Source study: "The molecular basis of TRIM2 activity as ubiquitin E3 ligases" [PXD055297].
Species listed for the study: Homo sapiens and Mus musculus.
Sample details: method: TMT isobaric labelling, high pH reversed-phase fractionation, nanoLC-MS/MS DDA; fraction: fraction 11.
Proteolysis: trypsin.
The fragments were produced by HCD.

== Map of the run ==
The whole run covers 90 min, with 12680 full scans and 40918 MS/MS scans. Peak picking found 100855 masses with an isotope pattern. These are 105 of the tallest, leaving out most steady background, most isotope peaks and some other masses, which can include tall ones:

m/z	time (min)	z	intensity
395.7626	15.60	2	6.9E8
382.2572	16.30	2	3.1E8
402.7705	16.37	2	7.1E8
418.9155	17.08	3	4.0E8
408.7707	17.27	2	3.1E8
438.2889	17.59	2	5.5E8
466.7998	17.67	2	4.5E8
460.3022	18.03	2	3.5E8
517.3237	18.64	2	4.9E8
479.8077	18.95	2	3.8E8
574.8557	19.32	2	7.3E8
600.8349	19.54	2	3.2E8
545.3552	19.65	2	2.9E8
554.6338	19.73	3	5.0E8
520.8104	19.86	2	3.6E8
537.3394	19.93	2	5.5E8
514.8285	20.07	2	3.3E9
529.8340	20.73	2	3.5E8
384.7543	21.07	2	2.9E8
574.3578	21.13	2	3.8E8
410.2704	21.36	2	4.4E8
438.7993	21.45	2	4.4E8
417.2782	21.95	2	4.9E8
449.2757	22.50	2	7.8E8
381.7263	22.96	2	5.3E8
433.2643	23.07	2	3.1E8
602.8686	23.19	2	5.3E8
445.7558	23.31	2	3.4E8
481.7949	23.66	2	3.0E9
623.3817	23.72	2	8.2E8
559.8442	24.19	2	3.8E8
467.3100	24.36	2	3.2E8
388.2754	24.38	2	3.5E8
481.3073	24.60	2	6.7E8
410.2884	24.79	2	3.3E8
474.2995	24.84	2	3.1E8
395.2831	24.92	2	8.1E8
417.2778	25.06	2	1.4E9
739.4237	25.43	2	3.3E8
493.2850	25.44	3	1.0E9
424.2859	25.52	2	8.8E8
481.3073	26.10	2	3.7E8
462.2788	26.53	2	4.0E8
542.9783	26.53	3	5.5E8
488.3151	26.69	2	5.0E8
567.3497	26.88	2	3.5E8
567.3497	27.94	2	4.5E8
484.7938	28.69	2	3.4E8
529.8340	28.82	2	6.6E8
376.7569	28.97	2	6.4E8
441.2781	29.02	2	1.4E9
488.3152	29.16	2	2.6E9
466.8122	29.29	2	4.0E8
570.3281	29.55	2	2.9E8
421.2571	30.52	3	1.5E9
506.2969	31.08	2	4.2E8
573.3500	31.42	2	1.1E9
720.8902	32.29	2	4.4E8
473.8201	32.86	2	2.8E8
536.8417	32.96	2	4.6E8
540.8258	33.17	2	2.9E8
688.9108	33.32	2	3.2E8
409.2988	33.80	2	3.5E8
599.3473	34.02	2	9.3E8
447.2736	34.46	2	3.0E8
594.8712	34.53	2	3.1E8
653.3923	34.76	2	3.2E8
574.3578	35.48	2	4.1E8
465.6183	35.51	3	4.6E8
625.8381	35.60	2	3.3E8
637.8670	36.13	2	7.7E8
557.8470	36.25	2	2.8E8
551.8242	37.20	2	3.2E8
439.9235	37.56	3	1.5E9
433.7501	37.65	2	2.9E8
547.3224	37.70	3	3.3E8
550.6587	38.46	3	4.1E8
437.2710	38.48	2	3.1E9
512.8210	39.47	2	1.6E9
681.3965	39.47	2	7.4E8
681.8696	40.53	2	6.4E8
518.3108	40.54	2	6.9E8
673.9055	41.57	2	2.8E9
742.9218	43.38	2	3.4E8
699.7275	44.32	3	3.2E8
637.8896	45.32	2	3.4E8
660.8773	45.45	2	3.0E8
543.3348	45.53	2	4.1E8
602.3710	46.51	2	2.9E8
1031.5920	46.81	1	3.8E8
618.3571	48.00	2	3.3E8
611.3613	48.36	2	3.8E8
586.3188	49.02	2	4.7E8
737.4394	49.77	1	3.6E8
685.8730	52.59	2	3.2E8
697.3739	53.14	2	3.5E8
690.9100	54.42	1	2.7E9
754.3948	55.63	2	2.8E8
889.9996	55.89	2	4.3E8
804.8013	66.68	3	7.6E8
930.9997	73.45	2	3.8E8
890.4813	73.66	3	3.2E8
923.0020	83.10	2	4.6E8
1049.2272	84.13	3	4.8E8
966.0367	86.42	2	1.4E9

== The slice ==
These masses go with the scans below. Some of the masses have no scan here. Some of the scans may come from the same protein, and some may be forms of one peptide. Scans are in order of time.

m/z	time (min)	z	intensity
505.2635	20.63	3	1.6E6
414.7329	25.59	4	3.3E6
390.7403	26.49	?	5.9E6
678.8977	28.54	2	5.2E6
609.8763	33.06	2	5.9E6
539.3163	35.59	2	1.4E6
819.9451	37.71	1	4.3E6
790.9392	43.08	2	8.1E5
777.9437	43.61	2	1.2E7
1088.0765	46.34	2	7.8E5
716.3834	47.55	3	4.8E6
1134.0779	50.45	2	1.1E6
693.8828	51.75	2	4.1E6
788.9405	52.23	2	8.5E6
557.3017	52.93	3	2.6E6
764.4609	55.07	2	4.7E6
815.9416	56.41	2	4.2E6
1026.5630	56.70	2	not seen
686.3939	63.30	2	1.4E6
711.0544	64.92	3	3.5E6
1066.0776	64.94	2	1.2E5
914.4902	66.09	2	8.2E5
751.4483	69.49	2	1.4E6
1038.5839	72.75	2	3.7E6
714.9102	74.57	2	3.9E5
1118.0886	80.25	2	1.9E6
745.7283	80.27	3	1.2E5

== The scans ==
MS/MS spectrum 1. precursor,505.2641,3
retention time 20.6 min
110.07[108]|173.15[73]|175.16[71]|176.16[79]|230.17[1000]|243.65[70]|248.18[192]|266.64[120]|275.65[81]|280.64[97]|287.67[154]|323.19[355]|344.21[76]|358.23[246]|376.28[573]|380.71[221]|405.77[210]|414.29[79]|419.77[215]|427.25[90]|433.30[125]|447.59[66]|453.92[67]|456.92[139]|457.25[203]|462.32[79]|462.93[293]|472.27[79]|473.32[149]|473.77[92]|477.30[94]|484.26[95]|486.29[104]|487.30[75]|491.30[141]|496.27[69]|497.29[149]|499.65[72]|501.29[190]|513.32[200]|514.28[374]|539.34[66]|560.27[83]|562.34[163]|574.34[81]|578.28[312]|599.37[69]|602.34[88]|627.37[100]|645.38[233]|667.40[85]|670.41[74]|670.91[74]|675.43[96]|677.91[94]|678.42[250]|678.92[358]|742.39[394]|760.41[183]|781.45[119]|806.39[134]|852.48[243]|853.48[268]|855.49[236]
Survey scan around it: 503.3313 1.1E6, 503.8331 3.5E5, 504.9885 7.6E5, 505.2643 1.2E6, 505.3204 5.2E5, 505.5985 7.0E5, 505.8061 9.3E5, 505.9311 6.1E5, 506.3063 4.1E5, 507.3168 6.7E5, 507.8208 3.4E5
Peak assignments:
mz,ion
376.28,y1 +K[TMT6plex]
578.28,b4
806.39,b6 +LD
487.30,y2-H2O
427.25,b3-CH4SO
514.28,b4-CH4SO
560.27,b4-H2O
627.37,b5-CH4SO
742.39,b6-CH4SO
230.17,tag ion
Best candidate: [TMT6plex]-GM[Oxidation]GSLDAMEK[TMT6plex] isolated at M+1 (0.45); alternatively anything else (0.55)

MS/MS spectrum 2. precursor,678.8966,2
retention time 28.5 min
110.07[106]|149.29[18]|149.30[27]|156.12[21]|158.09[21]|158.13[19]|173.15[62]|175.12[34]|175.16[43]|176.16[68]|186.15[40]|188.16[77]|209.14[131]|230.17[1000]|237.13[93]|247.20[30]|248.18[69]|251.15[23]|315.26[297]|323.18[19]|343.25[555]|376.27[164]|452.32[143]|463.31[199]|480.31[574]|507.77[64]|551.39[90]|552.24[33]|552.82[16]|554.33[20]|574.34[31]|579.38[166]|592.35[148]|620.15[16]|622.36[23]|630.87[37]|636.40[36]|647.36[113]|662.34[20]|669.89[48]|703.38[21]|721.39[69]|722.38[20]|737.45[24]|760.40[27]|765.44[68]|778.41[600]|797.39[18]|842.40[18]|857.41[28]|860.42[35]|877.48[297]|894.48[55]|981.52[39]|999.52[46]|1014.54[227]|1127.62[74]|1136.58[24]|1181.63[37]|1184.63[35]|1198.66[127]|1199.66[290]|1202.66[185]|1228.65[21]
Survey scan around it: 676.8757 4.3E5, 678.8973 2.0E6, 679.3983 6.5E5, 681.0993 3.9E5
Peak assignments:
mz,ion
376.27,y1 +K[TMT6plex]
463.31,y2 +S
592.35,y3 +E
721.39,y4 +E
778.41,y5 +G
877.48,y6 +V
1014.54,y7 +H
507.77,y7²⁺
343.25,b1 +[TMT6plex]-L
480.31,b2 +H
579.38,b3 +V
636.40,b4 +G
765.44,b5 +E
894.48,b6 +E
981.52,b7 +S
574.34,y3-H2O
703.38,y4-H2O
760.40,y5-H2O
315.26,a1
452.32,a2
551.39,a3
737.45,a5
669.89,precursor-H2O²⁺
209.14,int HV-CO
237.13,int HV
110.07,H immonium
230.17,tag ion
Best candidate: [TMT6plex]-LHVGEESK[TMT6plex] (0.99)

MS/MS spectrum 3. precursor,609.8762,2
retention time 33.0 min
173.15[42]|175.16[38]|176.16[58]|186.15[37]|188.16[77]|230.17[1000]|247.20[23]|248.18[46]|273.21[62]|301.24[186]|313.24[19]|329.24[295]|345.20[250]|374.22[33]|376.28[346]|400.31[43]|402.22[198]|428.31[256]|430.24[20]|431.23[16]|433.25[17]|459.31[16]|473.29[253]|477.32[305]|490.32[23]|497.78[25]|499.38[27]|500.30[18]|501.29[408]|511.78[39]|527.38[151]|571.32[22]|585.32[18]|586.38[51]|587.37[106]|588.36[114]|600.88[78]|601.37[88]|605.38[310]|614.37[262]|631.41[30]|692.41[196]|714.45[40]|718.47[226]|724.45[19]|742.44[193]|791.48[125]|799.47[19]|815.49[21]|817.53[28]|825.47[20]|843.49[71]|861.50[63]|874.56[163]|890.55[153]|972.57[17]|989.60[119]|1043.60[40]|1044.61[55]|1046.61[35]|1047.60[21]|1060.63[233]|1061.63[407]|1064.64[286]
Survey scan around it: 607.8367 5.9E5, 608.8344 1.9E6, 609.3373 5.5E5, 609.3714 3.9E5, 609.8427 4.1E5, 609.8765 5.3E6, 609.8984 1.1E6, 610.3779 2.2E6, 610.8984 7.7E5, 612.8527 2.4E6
Peak assignments:
mz,ion
376.28,y1 +K[TMT6plex]
477.32,y2 +T
605.38,y3 +Q
718.47,y4 +I
817.53,y5 +V
874.56,y6 +G
345.20,b1 +[TMT6plex]-D
402.22,b2 +G
501.29,b3 +V
614.37,b4 +I
742.44,b5 +Q
843.49,b6 +T
459.31,y2-H2O
587.37,y3-H2O
588.36,y3-NH3
825.47,b6-H2O
374.22,a2
473.29,a3
586.38,a4
600.88,precursor-H2O²⁺
230.17,tag ion
Best candidate: [TMT6plex]-DGVIQTK[TMT6plex] (0.99)

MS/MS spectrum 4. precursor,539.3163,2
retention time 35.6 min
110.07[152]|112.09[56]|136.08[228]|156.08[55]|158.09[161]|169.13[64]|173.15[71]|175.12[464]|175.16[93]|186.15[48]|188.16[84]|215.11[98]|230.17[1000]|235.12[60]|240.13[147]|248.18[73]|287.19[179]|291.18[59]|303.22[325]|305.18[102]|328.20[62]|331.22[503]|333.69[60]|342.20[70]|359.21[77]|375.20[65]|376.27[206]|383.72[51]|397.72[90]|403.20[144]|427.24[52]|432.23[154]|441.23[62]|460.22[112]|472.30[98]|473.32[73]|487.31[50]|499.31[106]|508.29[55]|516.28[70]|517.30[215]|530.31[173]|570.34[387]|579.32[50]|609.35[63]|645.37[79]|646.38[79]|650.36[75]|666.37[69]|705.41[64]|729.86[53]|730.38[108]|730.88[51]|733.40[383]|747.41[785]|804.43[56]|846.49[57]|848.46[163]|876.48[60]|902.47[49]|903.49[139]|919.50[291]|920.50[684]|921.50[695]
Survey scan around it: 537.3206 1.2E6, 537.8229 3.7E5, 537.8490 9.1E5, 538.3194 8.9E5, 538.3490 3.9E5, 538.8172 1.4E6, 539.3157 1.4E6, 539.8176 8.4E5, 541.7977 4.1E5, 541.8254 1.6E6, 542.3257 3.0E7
Peak assignments:
mz,ion
175.12,y1 +R
508.29,y4 +YIG
579.32,y5 +A
650.36,y6 +A
747.41,y7 +P
331.22,b1 +[TMT6plex]-T
499.31,b3 +PA
570.34,b4 +A
733.40,b5 +Y
846.49,b6 +I
158.09,y1-NH3
215.11,y2-NH3
328.20,y3-NH3
730.38,y7-NH3
303.22,a1
705.41,a5
530.31,precursor-H2O²⁺
240.13,int PAA
403.20,int PAAY
516.28,int PAAYI
112.09,R-NH3 immonium
136.08,Y immonium
230.17,tag ion
Best candidate: [TMT6plex]-TPAAYIGR (0.99)

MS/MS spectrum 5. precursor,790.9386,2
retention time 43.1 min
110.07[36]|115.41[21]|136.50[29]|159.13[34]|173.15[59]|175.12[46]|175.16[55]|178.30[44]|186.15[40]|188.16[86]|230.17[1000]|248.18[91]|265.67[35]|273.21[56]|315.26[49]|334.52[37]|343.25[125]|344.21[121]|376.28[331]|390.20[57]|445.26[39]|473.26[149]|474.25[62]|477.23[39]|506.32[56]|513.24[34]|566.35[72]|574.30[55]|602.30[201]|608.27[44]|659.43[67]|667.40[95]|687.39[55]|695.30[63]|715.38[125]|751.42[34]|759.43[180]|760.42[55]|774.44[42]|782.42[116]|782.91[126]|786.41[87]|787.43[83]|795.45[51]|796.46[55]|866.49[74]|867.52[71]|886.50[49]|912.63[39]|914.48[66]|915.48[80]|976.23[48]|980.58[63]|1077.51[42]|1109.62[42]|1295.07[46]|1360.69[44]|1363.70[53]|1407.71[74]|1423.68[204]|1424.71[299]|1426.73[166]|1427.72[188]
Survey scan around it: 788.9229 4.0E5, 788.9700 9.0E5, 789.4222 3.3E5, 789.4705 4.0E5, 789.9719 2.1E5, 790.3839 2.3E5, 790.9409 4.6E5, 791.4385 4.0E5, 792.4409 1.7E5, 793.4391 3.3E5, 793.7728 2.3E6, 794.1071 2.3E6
Peak assignments:
mz,ion
376.28,y1 +K[TMT6plex]
566.35,y2 +W[Trp->Kynurenin]
667.40,y3 +T
795.45,y4 +Q
866.49,y5 +A
344.21,b1 +[TMT6plex]-N
473.26,b2 +E
602.30,b3 +E
715.38,b4 +L
786.41,b5 +A
914.48,b6 +Q
445.26,a2
574.30,a3
782.42,precursor-NH3²⁺
230.17,tag ion
782.91,precursor-NH3²⁺+i
Best candidate: [TMT6plex]-NEELAQTW[Trp->Kynurenin]K[TMT6plex] (0.90)

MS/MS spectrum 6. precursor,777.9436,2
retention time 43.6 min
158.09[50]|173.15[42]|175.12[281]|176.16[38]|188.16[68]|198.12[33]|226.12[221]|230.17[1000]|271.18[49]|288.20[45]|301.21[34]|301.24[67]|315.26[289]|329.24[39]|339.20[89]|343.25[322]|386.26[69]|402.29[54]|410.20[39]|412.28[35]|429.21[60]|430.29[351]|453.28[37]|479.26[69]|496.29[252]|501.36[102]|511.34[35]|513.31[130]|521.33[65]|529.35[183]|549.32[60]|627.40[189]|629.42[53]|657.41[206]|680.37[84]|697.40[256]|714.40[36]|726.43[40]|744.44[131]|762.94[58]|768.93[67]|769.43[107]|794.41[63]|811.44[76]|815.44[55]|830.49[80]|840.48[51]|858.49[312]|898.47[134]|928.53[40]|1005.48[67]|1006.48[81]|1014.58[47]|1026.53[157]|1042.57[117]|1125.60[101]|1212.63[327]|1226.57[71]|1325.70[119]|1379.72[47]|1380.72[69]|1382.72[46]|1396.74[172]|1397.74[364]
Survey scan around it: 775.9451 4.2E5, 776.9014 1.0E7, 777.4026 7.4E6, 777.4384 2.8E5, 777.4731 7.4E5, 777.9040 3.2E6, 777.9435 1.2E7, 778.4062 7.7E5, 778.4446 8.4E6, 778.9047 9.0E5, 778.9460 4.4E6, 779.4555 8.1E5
Peak assignments:
mz,ion
175.12,y1 +R
288.20,y2 +L
513.31,y4 +PQ
697.40,y6 +PS
811.44,y7 +N
898.47,y8 +S
1026.53,y9 +Q
1125.60,y10 +V
1212.63,y11 +S
343.25,b1 +[TMT6plex]-L
430.29,b2 +S
529.35,b3 +V
657.41,b4 +Q
744.44,b5 +S
858.49,b6 +N
1042.57,b8 +PS
158.09,y1-NH3
271.18,y2-NH3
496.29,y4-NH3
680.37,y6-NH3
794.41,y7-NH3
412.28,b2-H2O
511.34,b3-H2O
726.43,b5-H2O
840.48,b6-H2O
315.26,a1
402.29,a2
501.36,a3
629.42,a4
830.49,a6
1014.58,a8
768.93,precursor-H2O²⁺
769.43,precursor-NH3²⁺
198.12,int PQ-CO
226.12,int PQ
339.20,int PQL
410.20,int PSPQ
429.21,int VQSN
230.17,tag ion
Best candidate: [TMT6plex]-LSVQSNPSPQLR (0.99)

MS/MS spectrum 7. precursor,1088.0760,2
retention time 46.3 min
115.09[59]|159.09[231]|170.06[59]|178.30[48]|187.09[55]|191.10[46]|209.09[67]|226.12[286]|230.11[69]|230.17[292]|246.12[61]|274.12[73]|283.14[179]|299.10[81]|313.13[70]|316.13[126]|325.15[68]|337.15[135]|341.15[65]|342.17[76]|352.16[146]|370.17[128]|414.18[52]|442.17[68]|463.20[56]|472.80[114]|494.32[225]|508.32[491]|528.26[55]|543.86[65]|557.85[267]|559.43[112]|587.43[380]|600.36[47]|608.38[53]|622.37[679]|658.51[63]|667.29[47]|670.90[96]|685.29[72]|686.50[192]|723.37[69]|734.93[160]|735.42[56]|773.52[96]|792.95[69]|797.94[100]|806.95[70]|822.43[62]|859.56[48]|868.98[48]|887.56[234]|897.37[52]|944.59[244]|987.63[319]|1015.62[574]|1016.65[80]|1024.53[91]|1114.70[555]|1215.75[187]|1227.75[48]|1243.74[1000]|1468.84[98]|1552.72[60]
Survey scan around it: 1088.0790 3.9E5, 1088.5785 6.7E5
Peak assignments:
mz,ion
191.10,y2 +TA
587.43,b1 +[TMT6plex]-K[TMT6plex]
686.50,b2 +V
773.52,b3 +S
887.56,b4 +N
944.59,b5 +G
1015.62,b6 +A
1114.70,b7 +V
1243.74,b8 +E
622.37,b8²⁺
670.90,b9²⁺ +P
1468.84,b10 +Q
734.93,b10²⁺
806.95,b12²⁺ +GS
230.11,y3-H2O
797.94,b12-H2O²⁺
559.43,a1
658.51,a2
987.63,a6
1215.75,a8
226.12,int PQ
246.12,int SW-CO
274.12,int SW
283.14,int PQG
316.13,int WE
342.17,int NGAV
370.17,int PQGS
685.29,int PQGSWE
159.09,W immonium
230.17,tag ion
Best candidate: [TMT6plex]-K[TMT6plex]VSNGAVEPQGSWEGTA (0.99)

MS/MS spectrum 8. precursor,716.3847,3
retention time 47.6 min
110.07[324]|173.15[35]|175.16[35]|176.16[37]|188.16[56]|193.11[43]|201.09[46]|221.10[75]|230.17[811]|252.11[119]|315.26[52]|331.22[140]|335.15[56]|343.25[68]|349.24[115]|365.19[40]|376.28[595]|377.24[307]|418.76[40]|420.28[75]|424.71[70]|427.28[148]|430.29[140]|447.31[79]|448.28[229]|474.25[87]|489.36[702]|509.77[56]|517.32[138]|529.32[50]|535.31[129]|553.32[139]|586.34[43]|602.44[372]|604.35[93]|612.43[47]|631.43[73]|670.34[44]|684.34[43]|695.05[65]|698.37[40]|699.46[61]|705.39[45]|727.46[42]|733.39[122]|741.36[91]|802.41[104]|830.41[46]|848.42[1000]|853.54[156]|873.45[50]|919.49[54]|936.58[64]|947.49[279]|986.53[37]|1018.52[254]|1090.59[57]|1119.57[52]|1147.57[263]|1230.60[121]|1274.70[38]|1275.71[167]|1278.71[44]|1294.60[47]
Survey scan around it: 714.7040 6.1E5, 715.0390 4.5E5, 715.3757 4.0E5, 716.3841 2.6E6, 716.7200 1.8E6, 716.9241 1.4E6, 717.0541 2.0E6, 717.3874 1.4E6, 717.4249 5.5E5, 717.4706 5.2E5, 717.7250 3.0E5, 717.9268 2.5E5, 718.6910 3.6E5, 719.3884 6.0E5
Peak assignments:
mz,ion
376.28,y1 +K[TMT6plex]
489.36,y2 +L
602.44,y3 +I
853.54,y5 +HN
427.28,y5²⁺
331.22,b1 +[TMT6plex]-T
430.29,b2 +V
517.32,b3 +S
604.35,b4 +S
733.39,b5 +E
848.42,b6 +D
947.49,b7 +V
1018.52,b8 +A
1147.57,b9 +E
1294.60,b10 +M[Oxidation]
699.46,y4-NH3
418.76,y5-NH3²⁺
936.58,y6-CH4SO
586.34,b4-H2O
830.41,b6-H2O
1230.60,b10-CH4SO
705.39,a5
919.49,a7
1119.57,a9
695.05,precursor-CH4SO³⁺
201.09,int AE
252.11,int HN
365.19,int HNI
110.07,H immonium
230.17,tag ion
Best candidate: [TMT6plex]-TVSSEDVAEM[Oxidation]HNILK[TMT6plex] (0.99)

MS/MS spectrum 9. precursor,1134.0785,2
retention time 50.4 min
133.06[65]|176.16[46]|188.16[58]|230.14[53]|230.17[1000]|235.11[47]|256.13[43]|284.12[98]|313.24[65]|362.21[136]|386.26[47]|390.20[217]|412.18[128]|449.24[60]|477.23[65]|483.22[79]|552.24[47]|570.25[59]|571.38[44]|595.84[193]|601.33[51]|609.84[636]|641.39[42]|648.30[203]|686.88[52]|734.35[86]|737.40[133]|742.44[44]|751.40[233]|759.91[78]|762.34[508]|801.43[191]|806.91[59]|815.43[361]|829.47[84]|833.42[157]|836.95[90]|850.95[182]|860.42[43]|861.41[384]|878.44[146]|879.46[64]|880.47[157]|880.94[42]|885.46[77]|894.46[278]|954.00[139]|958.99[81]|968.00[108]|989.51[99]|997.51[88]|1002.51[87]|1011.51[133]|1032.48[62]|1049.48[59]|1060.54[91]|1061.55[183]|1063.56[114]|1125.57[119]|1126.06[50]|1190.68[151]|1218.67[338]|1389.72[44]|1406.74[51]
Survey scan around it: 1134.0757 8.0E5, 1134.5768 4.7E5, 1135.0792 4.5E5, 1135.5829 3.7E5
Peak assignments:
mz,ion
133.06,y1 +N
1049.48,y10
1406.74,y11 +K[TMT6plex]
390.20,b1 +[TMT6plex]-C[Carbamidomethyl]
477.23,b2 +S
648.30,b4 +GN
762.34,b5 +N
861.41,b6 +V
1218.67,b7 +K[TMT6plex]
686.88,b9²⁺ +PG
751.40,b10²⁺ +E
815.43,b11²⁺ +Q
850.95,b12²⁺ +A
894.46,b13²⁺ +S
968.00,b14²⁺ +F
1011.51,b15²⁺ +S
1389.72,y11-NH3
801.43,y13-H2O²⁺
806.91,b11-NH3²⁺
885.46,b13-H2O²⁺
958.99,b14-H2O²⁺
1002.51,b15-H2O²⁺
362.21,a1
449.24,a2
734.35,a5
833.42,a6
1190.68,a7
1125.57,precursor-NH3²⁺
235.11,int SF
284.12,int PGE
412.18,int PGEQ
483.22,int PGEQA
570.25,int PGEQAS
571.38,int NVK[TMT6plex]
230.17,tag ion
Best candidate: [TMT6plex]-C[Carbamidomethyl]SGNNVK[TMT6plex]PGEQASFSLN (0.99)

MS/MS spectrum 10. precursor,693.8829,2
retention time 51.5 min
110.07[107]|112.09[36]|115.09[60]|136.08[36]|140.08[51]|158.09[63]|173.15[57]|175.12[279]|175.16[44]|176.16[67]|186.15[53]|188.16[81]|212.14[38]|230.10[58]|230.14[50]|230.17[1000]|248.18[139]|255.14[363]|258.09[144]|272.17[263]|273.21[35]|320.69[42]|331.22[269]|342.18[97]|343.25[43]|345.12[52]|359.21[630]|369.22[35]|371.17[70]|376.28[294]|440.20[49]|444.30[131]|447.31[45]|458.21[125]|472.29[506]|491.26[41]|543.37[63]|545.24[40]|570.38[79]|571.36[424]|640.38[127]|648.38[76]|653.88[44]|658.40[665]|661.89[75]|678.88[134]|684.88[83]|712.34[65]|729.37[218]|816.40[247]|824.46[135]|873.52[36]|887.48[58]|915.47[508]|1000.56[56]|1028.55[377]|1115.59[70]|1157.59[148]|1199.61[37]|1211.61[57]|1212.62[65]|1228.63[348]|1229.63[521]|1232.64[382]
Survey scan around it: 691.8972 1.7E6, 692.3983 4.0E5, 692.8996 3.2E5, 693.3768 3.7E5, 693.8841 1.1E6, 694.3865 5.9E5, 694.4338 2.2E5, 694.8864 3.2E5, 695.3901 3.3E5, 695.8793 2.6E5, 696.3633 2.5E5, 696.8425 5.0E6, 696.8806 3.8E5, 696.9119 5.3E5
Peak assignments:
mz,ion
175.12,y1 +R
272.17,y2 +P
729.37,y6
816.40,y7 +S
359.21,b1 +[TMT6plex]-E
472.29,b2 +L
571.36,b3 +V
658.40,b4 +S
915.47,b6 +PC[Carbamidomethyl]
1028.55,b7 +L
1115.59,b8 +S
158.09,y1-NH3
255.14,y2-NH3
342.18,y3-NH3
712.34,y6-NH3
640.38,b4-H2O
331.22,a1
444.30,a2
543.37,a3
887.48,a6
684.88,precursor-H2O²⁺
230.10,int PC[Carbamidomethyl]-CO
258.09,int PC[Carbamidomethyl]
345.12,int SPC[Carbamidomethyl]
371.17,int PC[Carbamidomethyl]L
458.21,int SPC[Carbamidomethyl]L
112.09,R-NH3 immonium
230.17,tag ion
Best candidate: [TMT6plex]-ELVSPC[Carbamidomethyl]LSPR (0.99)

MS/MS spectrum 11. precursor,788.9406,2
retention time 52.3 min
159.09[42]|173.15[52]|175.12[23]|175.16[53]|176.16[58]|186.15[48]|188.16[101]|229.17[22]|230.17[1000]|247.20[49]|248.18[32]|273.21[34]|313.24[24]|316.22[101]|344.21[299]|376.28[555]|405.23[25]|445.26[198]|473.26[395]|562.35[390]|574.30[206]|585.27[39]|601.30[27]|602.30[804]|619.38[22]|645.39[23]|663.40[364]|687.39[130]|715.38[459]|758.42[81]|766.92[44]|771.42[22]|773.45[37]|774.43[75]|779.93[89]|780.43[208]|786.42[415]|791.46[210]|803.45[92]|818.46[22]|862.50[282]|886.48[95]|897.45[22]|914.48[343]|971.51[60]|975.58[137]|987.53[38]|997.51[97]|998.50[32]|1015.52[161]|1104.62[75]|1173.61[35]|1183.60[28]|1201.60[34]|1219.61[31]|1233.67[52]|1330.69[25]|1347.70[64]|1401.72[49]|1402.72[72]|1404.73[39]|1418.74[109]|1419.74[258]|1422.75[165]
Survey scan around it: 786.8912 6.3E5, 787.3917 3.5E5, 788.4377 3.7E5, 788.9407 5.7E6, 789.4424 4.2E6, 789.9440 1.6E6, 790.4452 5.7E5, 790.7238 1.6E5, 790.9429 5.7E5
Relative to scan 5, the neutral mass is about 4.00 Da lighter. Recurring here: scan 5's b1, b2, b3, b4, b5, b6 and y1. Shifted by that mass: scan 5's y2 to 562.35, y3 to 663.40, y4 to 791.46, y5 to 862.50.
Peak assignments:
mz,ion
376.28,y1 +K[TMT6plex]
562.35,y2 +W
663.40,y3 +T
791.46,y4 +Q
862.50,y5 +A
975.58,y6 +L
1104.62,y7 +E
1233.67,y8 +E
344.21,b1 +[TMT6plex]-N
473.26,b2 +E
602.30,b3 +E
715.38,b4 +L
786.42,b5 +A
914.48,b6 +Q
1015.52,b7 +T
1201.60,b8 +W
645.39,y3-H2O
773.45,y4-H2O
774.43,y4-NH3
585.27,b3-NH3
897.45,b6-NH3
997.51,b7-H2O
998.50,b7-NH3
1183.60,b8-H2O
316.22,a1
445.26,a2
574.30,a3
687.39,a4
758.42,a5
886.48,a6
987.53,a7
1173.61,a8
779.93,precursor-H2O²⁺
780.43,precursor-NH3²⁺
159.09,W immonium
230.17,tag ion
Best candidate: [TMT6plex]-NEELAQTWK[TMT6plex] (0.99)

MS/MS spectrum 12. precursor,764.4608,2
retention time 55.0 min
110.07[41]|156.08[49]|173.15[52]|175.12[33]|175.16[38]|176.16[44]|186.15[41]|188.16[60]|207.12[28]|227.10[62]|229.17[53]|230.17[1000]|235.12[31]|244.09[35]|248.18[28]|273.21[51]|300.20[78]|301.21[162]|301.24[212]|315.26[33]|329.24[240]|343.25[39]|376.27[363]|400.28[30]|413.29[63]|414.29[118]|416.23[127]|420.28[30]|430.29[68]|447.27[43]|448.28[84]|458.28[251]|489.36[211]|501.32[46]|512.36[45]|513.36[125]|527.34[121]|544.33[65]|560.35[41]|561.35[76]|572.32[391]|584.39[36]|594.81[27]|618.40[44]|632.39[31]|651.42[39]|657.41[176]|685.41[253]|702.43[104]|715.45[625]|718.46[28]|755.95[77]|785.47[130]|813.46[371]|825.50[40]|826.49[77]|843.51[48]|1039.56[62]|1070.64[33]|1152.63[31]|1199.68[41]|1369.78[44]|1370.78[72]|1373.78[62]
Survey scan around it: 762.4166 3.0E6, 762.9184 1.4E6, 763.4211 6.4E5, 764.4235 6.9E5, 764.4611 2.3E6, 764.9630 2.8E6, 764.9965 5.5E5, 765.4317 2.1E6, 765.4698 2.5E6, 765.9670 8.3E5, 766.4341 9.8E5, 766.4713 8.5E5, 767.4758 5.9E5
Peak assignments:
mz,ion
376.27,y1 +K[TMT6plex]
489.36,y2 +I
618.40,y3 +E
715.45,y4 +P
843.51,y5 +Q
1070.64,y7 +NL
1199.68,y8 +E
329.24,b1 +[TMT6plex]-V
458.28,b2 +E
572.32,b3 +N
685.41,b4 +L
813.46,b5 +Q
1039.56,b7 +PE
1152.63,b8 +I
825.50,y5-H2O
826.49,y5-NH3
301.24,a1
430.29,a2
544.33,a3
657.41,a4
785.47,a5
755.95,precursor-NH3²⁺
227.10,int PE
244.09,int EN
230.17,tag ion
Best candidate: [TMT6plex]-VENLQPEIK[TMT6plex] (0.99)

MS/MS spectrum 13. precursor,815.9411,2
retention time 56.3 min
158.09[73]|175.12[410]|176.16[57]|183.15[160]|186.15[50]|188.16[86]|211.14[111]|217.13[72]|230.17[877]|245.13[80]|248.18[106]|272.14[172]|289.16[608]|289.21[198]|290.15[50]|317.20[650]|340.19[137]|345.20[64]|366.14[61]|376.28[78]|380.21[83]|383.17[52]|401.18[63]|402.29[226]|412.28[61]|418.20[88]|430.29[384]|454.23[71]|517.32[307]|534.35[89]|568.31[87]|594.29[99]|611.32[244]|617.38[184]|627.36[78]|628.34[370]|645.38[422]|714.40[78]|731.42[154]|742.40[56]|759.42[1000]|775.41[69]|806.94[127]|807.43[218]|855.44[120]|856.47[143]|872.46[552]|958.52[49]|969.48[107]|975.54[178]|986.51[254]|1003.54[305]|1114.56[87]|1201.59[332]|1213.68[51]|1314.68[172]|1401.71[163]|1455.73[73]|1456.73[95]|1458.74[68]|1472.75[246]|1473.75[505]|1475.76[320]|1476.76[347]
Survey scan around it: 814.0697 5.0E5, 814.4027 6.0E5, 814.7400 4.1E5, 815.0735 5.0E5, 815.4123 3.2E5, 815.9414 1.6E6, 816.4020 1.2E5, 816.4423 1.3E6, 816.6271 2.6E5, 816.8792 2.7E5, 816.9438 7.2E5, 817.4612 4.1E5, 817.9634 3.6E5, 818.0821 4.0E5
Peak assignments:
mz,ion
175.12,y1 +R
289.16,y2 +N
418.20,y3 +E
628.34,y5 +PI
775.41,y6 +F
872.46,y7 +P
986.51,y8 +N
1114.56,y9 +Q
1201.59,y10 +S
1314.68,y11 +I
317.20,b1 +[TMT6plex]-S
430.29,b2 +I
517.32,b3 +S
645.38,b4 +Q
759.42,b5 +N
856.47,b6 +P
1003.54,b7 +F
1213.68,b9 +PI
158.09,y1-NH3
272.14,y2-NH3
401.18,y3-NH3
611.32,y5-NH3
855.44,y7-NH3
969.48,y8-NH3
412.28,b2-H2O
627.36,b4-H2O
742.40,b5-NH3
289.21,a1
402.29,a2
617.38,a4
731.42,a5
975.54,a7
806.94,precursor-H2O²⁺
807.43,precursor-NH3²⁺
183.15,int PI-CO
211.14,int PI
217.13,int PF-CO
245.13,int PF
340.19,int PIE
454.23,int PIEN
230.17,tag ion
Best candidate: [TMT6plex]-SISQNPFPIENR (0.99)

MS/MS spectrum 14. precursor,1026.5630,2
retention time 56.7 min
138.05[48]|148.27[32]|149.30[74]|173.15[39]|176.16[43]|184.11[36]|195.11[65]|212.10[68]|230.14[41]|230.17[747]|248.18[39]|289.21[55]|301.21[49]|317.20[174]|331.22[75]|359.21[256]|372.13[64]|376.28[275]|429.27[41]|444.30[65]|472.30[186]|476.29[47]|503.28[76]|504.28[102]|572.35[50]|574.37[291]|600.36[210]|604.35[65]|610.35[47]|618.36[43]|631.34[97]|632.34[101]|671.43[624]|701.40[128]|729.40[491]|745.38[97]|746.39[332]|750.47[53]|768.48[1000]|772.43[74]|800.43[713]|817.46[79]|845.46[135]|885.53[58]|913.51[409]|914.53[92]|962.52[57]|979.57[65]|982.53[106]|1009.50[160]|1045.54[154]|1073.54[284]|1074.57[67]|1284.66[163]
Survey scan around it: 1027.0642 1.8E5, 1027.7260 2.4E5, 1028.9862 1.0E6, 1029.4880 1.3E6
Peak assignments:
mz,ion
376.28,y1 +K[TMT6plex]
574.37,y3 +PT
671.43,y4 +P
768.48,y5 +P
979.57,y7 +PN
359.21,b1 +[TMT6plex]-E
472.30,b2 +L
600.36,b3 +Q
729.40,b4 +E
800.43,b5 +A
913.51,b6 +L
1073.54,b7 +C[Carbamidomethyl]
750.47,y5-H2O
331.22,a1
444.30,a2
572.35,a3
701.40,a4
772.43,a5
184.11,int PN-CO
195.11,int PP
212.10,int PN
372.13,int C[Carbamidomethyl]PN
230.17,tag ion
Best candidate: [TMT6plex]-ELQEALC[Carbamidomethyl]PNPPPTK[TMT6plex] (0.99)

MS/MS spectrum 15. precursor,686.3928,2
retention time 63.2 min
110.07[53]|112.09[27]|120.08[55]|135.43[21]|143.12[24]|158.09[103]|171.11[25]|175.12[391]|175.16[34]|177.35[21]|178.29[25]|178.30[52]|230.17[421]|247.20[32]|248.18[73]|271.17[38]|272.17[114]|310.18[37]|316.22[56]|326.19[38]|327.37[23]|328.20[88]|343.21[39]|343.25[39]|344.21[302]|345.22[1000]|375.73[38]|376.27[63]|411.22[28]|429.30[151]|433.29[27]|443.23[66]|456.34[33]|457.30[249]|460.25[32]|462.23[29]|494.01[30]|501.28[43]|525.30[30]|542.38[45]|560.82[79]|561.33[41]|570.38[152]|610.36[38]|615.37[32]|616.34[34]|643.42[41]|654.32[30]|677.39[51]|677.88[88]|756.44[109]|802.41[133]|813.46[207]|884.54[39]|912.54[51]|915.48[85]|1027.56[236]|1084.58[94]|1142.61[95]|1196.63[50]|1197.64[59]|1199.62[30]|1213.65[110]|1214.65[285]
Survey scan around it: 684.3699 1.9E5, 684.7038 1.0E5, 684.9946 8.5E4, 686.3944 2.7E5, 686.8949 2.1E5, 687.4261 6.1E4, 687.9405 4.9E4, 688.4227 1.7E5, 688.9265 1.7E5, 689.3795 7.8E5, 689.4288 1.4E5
Peak assignments:
mz,ion
175.12,y1 +R
345.22,y3 +GL
460.25,y4 +D
616.34,y6 +GV
802.41,y8 +DA
915.48,y9 +I
344.21,b1 +[TMT6plex]-N
457.30,b2 +L
570.38,b3 +I
756.44,b5 +DA
813.46,b6 +G
912.54,b7 +V
1027.56,b8 +D
1084.58,b9 +G
158.09,y1-NH3
271.17,y2-NH3
328.20,y3-NH3
443.23,y4-NH3
316.22,a1
429.30,a2
542.38,a3
884.54,a7
677.39,precursor-H2O²⁺
677.88,precursor-NH3²⁺
143.12,int GL-CO
171.11,int GL
112.09,R-NH3 immonium
230.17,tag ion
Best candidate: [TMT6plex]-NLIDAGVDGLR (0.99)

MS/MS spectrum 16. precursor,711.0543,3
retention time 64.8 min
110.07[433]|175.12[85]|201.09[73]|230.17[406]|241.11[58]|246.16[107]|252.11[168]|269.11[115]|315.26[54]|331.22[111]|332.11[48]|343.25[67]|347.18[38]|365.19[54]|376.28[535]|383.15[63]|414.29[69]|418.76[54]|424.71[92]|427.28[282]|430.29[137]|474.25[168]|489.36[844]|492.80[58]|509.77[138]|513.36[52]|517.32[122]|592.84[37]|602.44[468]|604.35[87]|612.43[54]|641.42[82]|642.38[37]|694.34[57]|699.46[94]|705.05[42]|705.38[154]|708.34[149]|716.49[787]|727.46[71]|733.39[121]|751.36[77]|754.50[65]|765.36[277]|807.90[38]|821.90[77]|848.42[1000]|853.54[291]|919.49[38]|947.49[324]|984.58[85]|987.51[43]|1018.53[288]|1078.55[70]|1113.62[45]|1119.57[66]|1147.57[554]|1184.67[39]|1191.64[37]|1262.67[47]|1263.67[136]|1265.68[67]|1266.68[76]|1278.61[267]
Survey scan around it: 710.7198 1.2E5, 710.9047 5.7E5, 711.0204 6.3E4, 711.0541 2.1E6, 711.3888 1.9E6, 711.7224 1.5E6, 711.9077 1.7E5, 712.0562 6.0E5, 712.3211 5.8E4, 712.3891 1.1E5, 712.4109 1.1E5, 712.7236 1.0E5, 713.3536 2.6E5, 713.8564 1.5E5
Compared with scan 8, the neutral mass is about 15.99 Da lighter. Shared peaks include that scan's b7, b8, b9, y1, y2, y3, y5 and y5²⁺. Shifted by that mass: that scan's b10 to 1278.61.
Peak assignments:
mz,ion
376.28,y1 +K[TMT6plex]
489.36,y2 +L
602.44,y3 +I
716.49,y4 +N
853.54,y5 +H
427.28,y5²⁺
984.58,y6 +M
492.80,y6²⁺
1113.62,y7 +E
1184.67,y8 +A
592.84,y8²⁺
642.38,y9²⁺ +V
331.22,b1 +[TMT6plex]-T
430.29,b2 +V
517.32,b3 +S
604.35,b4 +S
733.39,b5 +E
848.42,b6 +D
947.49,b7 +V
1018.53,b8 +A
1147.57,b9 +E
1278.61,b10 +M
708.34,b11²⁺ +H
765.36,b12²⁺ +N
821.90,b13²⁺ +I
699.46,y4-NH3
418.76,y5-NH3²⁺
919.49,a7
1119.57,a9
705.05,precursor-H2O³⁺
705.38,precursor-NH3³⁺
201.09,int AE
241.11,int MH-CO
252.11,int HN
269.11,int MH
332.11,int SED
365.19,int HNI
383.15,int MHN
110.07,H immonium
230.17,tag ion
Best candidate: [TMT6plex]-TVSSEDVAEMHNILK[TMT6plex] (0.99)

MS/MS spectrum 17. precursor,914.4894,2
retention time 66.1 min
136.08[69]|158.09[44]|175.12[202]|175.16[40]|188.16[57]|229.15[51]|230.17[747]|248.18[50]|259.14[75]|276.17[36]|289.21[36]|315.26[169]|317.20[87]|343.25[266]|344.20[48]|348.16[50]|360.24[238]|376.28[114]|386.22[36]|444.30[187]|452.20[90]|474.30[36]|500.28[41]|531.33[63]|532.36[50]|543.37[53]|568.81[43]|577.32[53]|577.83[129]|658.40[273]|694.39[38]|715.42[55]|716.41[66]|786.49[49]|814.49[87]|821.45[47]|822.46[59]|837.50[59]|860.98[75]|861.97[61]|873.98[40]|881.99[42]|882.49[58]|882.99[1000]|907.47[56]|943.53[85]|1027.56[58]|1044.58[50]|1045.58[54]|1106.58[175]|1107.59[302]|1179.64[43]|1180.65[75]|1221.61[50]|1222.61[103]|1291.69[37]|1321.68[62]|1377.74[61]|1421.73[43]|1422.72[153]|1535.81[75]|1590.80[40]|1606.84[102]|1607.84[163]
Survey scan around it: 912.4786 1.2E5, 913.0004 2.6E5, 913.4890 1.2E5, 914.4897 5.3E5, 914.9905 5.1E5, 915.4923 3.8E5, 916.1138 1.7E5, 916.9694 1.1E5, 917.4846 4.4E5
Peak assignments:
mz,ion
175.12,y1 +R
276.17,y2 +T
474.30,y4 +VV
343.25,b1 +[TMT6plex]-L
444.30,b2 +T
543.37,b3 +V
658.40,b4 +D
715.42,b5 +G
814.49,b6 +V
943.53,b7 +E
1044.58,b8 +T
158.09,y1-NH3
259.14,y2-NH3
821.45,y7-CH4SO
1106.58,y10-CH4SO
1221.61,y11-CH4SO
1421.73,y13-CH4SO
315.26,a1
786.49,a6
882.49,precursor-CH4SO²⁺
136.08,Y immonium
230.17,tag ion
1045.58,b8+i
Best candidate: [TMT6plex]-LTVDGVETYM[Oxidation]VVTR (0.99)

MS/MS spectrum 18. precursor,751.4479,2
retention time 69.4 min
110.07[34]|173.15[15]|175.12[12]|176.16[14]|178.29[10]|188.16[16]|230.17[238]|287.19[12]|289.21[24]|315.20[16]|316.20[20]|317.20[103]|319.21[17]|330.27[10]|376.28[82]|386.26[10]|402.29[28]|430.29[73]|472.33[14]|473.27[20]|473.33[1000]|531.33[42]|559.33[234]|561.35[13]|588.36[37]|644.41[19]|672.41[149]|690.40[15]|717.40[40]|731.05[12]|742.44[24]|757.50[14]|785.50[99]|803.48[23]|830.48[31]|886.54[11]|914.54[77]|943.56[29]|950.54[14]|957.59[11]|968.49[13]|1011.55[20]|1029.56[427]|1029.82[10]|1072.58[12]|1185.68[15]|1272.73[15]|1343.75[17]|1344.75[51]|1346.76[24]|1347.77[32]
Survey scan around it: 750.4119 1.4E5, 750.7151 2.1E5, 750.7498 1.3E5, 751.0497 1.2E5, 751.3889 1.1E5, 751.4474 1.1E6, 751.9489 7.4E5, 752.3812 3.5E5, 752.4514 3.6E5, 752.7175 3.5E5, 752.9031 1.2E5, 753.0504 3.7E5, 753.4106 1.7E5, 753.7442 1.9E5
Peak assignments:
mz,ion
376.28,y1 +K[TMT6plex]
473.33,y2 +P
588.36,y3 +D
717.40,y4 +E
830.48,y5 +L
943.56,y6 +L
1185.68,y8 +LE
317.20,b1 +[TMT6plex]-S
430.29,b2 +L
559.33,b3 +E
672.41,b4 +L
785.50,b5 +L
914.54,b6 +E
1029.56,b7 +D
1011.55,b7-H2O
289.21,a1
402.29,a2
531.33,a3
644.41,a4
757.50,a5
886.54,a6
742.44,precursor-H2O²⁺
230.17,tag ion
Best candidate: [TMT6plex]-SLELLEDPK[TMT6plex] (0.99)

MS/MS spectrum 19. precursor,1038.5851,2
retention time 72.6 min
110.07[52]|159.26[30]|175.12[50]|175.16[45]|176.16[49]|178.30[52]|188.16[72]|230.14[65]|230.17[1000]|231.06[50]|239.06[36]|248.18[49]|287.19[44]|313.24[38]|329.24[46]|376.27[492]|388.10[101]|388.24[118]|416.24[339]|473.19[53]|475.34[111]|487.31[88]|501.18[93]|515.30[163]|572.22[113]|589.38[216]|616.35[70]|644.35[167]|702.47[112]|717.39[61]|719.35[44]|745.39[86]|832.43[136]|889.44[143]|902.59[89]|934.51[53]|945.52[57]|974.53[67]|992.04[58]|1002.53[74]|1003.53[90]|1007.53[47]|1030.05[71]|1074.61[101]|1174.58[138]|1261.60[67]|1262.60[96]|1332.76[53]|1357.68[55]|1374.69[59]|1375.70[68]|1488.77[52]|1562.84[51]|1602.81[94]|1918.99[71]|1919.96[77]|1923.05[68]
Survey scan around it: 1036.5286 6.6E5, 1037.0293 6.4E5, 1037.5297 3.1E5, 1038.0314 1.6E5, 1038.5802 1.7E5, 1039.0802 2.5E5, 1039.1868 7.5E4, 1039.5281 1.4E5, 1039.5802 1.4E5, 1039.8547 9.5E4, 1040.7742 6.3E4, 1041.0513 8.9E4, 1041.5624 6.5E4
Peak assignments:
mz,ion
376.27,y1 +K[TMT6plex]
475.34,y2 +V
589.38,y3 +N
702.47,y4 +L
902.59,y6 +SI
287.19,b1 +[TMT6plex]-G
416.24,b2 +E
515.30,b3 +V
644.35,b4 +E
745.39,b5 +T
832.43,b6 +S
889.44,b7 +G
1002.53,b8 +I
1174.58,b10 +GD
1261.60,b11 +S
1374.69,b12 +I
388.24,a2
487.31,a3
616.35,a4
717.39,a5
974.53,a8
230.17,tag ion
1003.53,b8+i
1262.60,b11+i
1375.70,b12+i
Best candidate: [TMT6plex]-GEVETSGIGDSILNVK[TMT6plex] (0.99)

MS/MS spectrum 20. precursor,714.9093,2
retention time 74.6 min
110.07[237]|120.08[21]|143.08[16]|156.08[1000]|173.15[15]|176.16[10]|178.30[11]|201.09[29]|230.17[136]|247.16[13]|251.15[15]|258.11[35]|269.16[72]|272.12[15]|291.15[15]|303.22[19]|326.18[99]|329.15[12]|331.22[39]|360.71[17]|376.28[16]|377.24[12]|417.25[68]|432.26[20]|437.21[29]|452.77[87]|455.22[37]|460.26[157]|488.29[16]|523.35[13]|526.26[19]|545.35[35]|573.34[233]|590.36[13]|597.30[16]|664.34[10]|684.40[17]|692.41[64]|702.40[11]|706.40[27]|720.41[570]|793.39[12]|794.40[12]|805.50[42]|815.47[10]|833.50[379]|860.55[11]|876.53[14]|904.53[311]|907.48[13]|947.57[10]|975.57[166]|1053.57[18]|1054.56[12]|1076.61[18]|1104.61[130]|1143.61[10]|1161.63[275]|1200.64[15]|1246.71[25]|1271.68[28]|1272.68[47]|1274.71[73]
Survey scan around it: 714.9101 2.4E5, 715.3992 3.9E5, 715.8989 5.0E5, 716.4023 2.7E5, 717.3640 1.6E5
Peak assignments: none
Best candidate: no peptide assigned

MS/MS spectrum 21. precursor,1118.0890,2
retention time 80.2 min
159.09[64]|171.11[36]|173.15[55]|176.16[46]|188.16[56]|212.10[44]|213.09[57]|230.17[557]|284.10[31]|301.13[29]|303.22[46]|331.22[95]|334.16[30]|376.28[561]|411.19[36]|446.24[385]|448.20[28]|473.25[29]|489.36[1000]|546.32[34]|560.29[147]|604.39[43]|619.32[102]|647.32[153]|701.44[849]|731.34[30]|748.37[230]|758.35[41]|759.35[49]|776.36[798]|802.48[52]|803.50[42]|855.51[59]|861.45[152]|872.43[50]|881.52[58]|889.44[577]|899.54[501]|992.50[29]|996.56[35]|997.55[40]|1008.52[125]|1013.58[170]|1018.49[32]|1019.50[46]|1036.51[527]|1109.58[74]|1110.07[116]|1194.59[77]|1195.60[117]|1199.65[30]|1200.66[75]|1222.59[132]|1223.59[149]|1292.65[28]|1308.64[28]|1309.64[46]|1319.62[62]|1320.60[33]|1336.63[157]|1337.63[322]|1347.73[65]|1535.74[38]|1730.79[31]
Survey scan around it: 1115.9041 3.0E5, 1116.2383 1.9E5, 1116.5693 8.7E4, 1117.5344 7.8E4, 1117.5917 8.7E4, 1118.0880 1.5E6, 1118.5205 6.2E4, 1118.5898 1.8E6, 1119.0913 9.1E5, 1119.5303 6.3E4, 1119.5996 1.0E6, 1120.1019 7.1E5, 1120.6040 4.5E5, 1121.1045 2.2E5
Peak assignments:
mz,ion
376.28,y1 +K[TMT6plex]
489.36,y2 +I
604.39,y3 +D
701.44,y4 +P
802.48,y5 +T
899.54,y6 +P
1013.58,y7 +N
1199.65,y8 +W
331.22,b1 +[TMT6plex]-T
446.24,b2 +D
560.29,b3 +N
647.32,b4 +S
776.36,b5 +E
889.44,b6 +I
1036.51,b7 +F
1222.59,b8 +W
1336.63,b9 +N
881.52,y6-H2O
996.56,y7-NH3
758.35,b5-H2O
872.43,b6-NH3
1018.49,b7-H2O
303.22,a1
619.32,a4
748.37,a5
861.45,a6
1008.52,a7
1194.59,a8
1308.64,a9
1109.58,precursor-NH3²⁺
212.10,int NP
213.09,int PD
301.13,int WN
334.16,int FW
411.19,int PTPD
448.20,int FWN
159.09,W immonium
230.17,tag ion
1110.07,precursor-NH3²⁺+i
1223.59,b8+i
Best candidate: [TMT6plex]-TDNSEIFWNPTPDIK[TMT6plex] (0.99)

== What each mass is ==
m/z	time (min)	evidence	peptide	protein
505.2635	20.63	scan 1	[TMT6plex]-GM[Oxidation]GSLDAMEK[TMT6plex] isolated at M+1 (only a guess)	Impdh1, if the peptide is right
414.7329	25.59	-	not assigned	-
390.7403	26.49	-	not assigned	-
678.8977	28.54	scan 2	[TMT6plex]-LHVGEESK[TMT6plex]	Pip4k2b
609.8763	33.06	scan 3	[TMT6plex]-DGVIQTK[TMT6plex]	Osbpl8
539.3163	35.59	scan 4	[TMT6plex]-TPAAYIGR	Hap1
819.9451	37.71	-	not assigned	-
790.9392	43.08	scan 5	[TMT6plex]-NEELAQTW[Trp->Kynurenin]K[TMT6plex]	Nploc4
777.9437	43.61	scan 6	[TMT6plex]-LSVQSNPSPQLR	Zc3h11a (or a close relative)
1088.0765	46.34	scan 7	[TMT6plex]-K[TMT6plex]VSNGAVEPQGSWEGTA	Gpr107
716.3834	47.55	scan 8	[TMT6plex]-TVSSEDVAEM[Oxidation]HNILK[TMT6plex]	Pip4k2b
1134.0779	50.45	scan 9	[TMT6plex]-C[Carbamidomethyl]SGNNVK[TMT6plex]PGEQASFSLN	Gpr107
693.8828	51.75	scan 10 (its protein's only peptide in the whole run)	[TMT6plex]-ELVSPC[Carbamidomethyl]LSPR	Entpd6 (rests on one peptide)
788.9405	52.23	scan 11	[TMT6plex]-NEELAQTWK[TMT6plex]	Nploc4
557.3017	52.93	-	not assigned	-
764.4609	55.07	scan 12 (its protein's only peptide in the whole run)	[TMT6plex]-VENLQPEIK[TMT6plex]	Cox18 (rests on one peptide)
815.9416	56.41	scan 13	[TMT6plex]-SISQNPFPIENR	Nploc4
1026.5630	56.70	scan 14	[TMT6plex]-ELQEALC[Carbamidomethyl]PNPPPTK[TMT6plex]	Hap1
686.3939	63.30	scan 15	[TMT6plex]-NLIDAGVDGLR	Impdh1
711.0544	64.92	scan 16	[TMT6plex]-TVSSEDVAEMHNILK[TMT6plex]	Pip4k2b
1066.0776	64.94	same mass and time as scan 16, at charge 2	[TMT6plex]-TVSSEDVAEMHNILK[TMT6plex]	Pip4k2b
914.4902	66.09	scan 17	[TMT6plex]-LTVDGVETYM[Oxidation]VVTR	Pip4k2b
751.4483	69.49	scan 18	[TMT6plex]-SLELLEDPK[TMT6plex]	Nploc4
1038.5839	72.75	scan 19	[TMT6plex]-GEVETSGIGDSILNVK[TMT6plex]	Zc3h11a
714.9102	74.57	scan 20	not assigned	-
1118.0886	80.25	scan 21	[TMT6plex]-TDNSEIFWNPTPDIK[TMT6plex]	Osbpl8
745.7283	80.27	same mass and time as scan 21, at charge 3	[TMT6plex]-TDNSEIFWNPTPDIK[TMT6plex]	Osbpl8

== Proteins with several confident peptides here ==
- Scans 2, 8, 16 and 17: 3 peptides of Phosphatidylinositol 5-phosphate 4-kinase type-2 beta (Pip4k2b, Q80XI4). These scans cover residues 151-165, 189-202 and 250-257 of its 416 residues.
- Scans 3 and 21: 2 peptides of Oxysterol-binding protein-related protein 8 (Osbpl8, B9EJ86). These scans cover residues 650-664 and 763-769 of its 889 residues.
- Scans 4 and 14: 2 peptides of Huntingtin-associated protein 1 (Hap1, O35668). These scans cover residues 104-111 and 126-139 of its 628 residues.
- Scans 5, 11, 13 and 18: 3 peptides of Nuclear protein localization protein 4 homolog (Nploc4, P60670). These scans cover residues 284-292, 465-476 and 536-544 of its 608 residues.
- Scans 6 and 19: 2 peptides of Zinc finger CCCH domain-containing protein 11A (Zc3h11a, Q6NZF1). These scans cover residues 125-136 and 602-617 of its 792 residues. 1 of the peptides could also come from a close relative.
- Scans 7 and 9: 2 peptides of Protein GPR107 (Gpr107, Q8BUV8). These scans cover residues 226-242 and 535-551 of its 551 residues.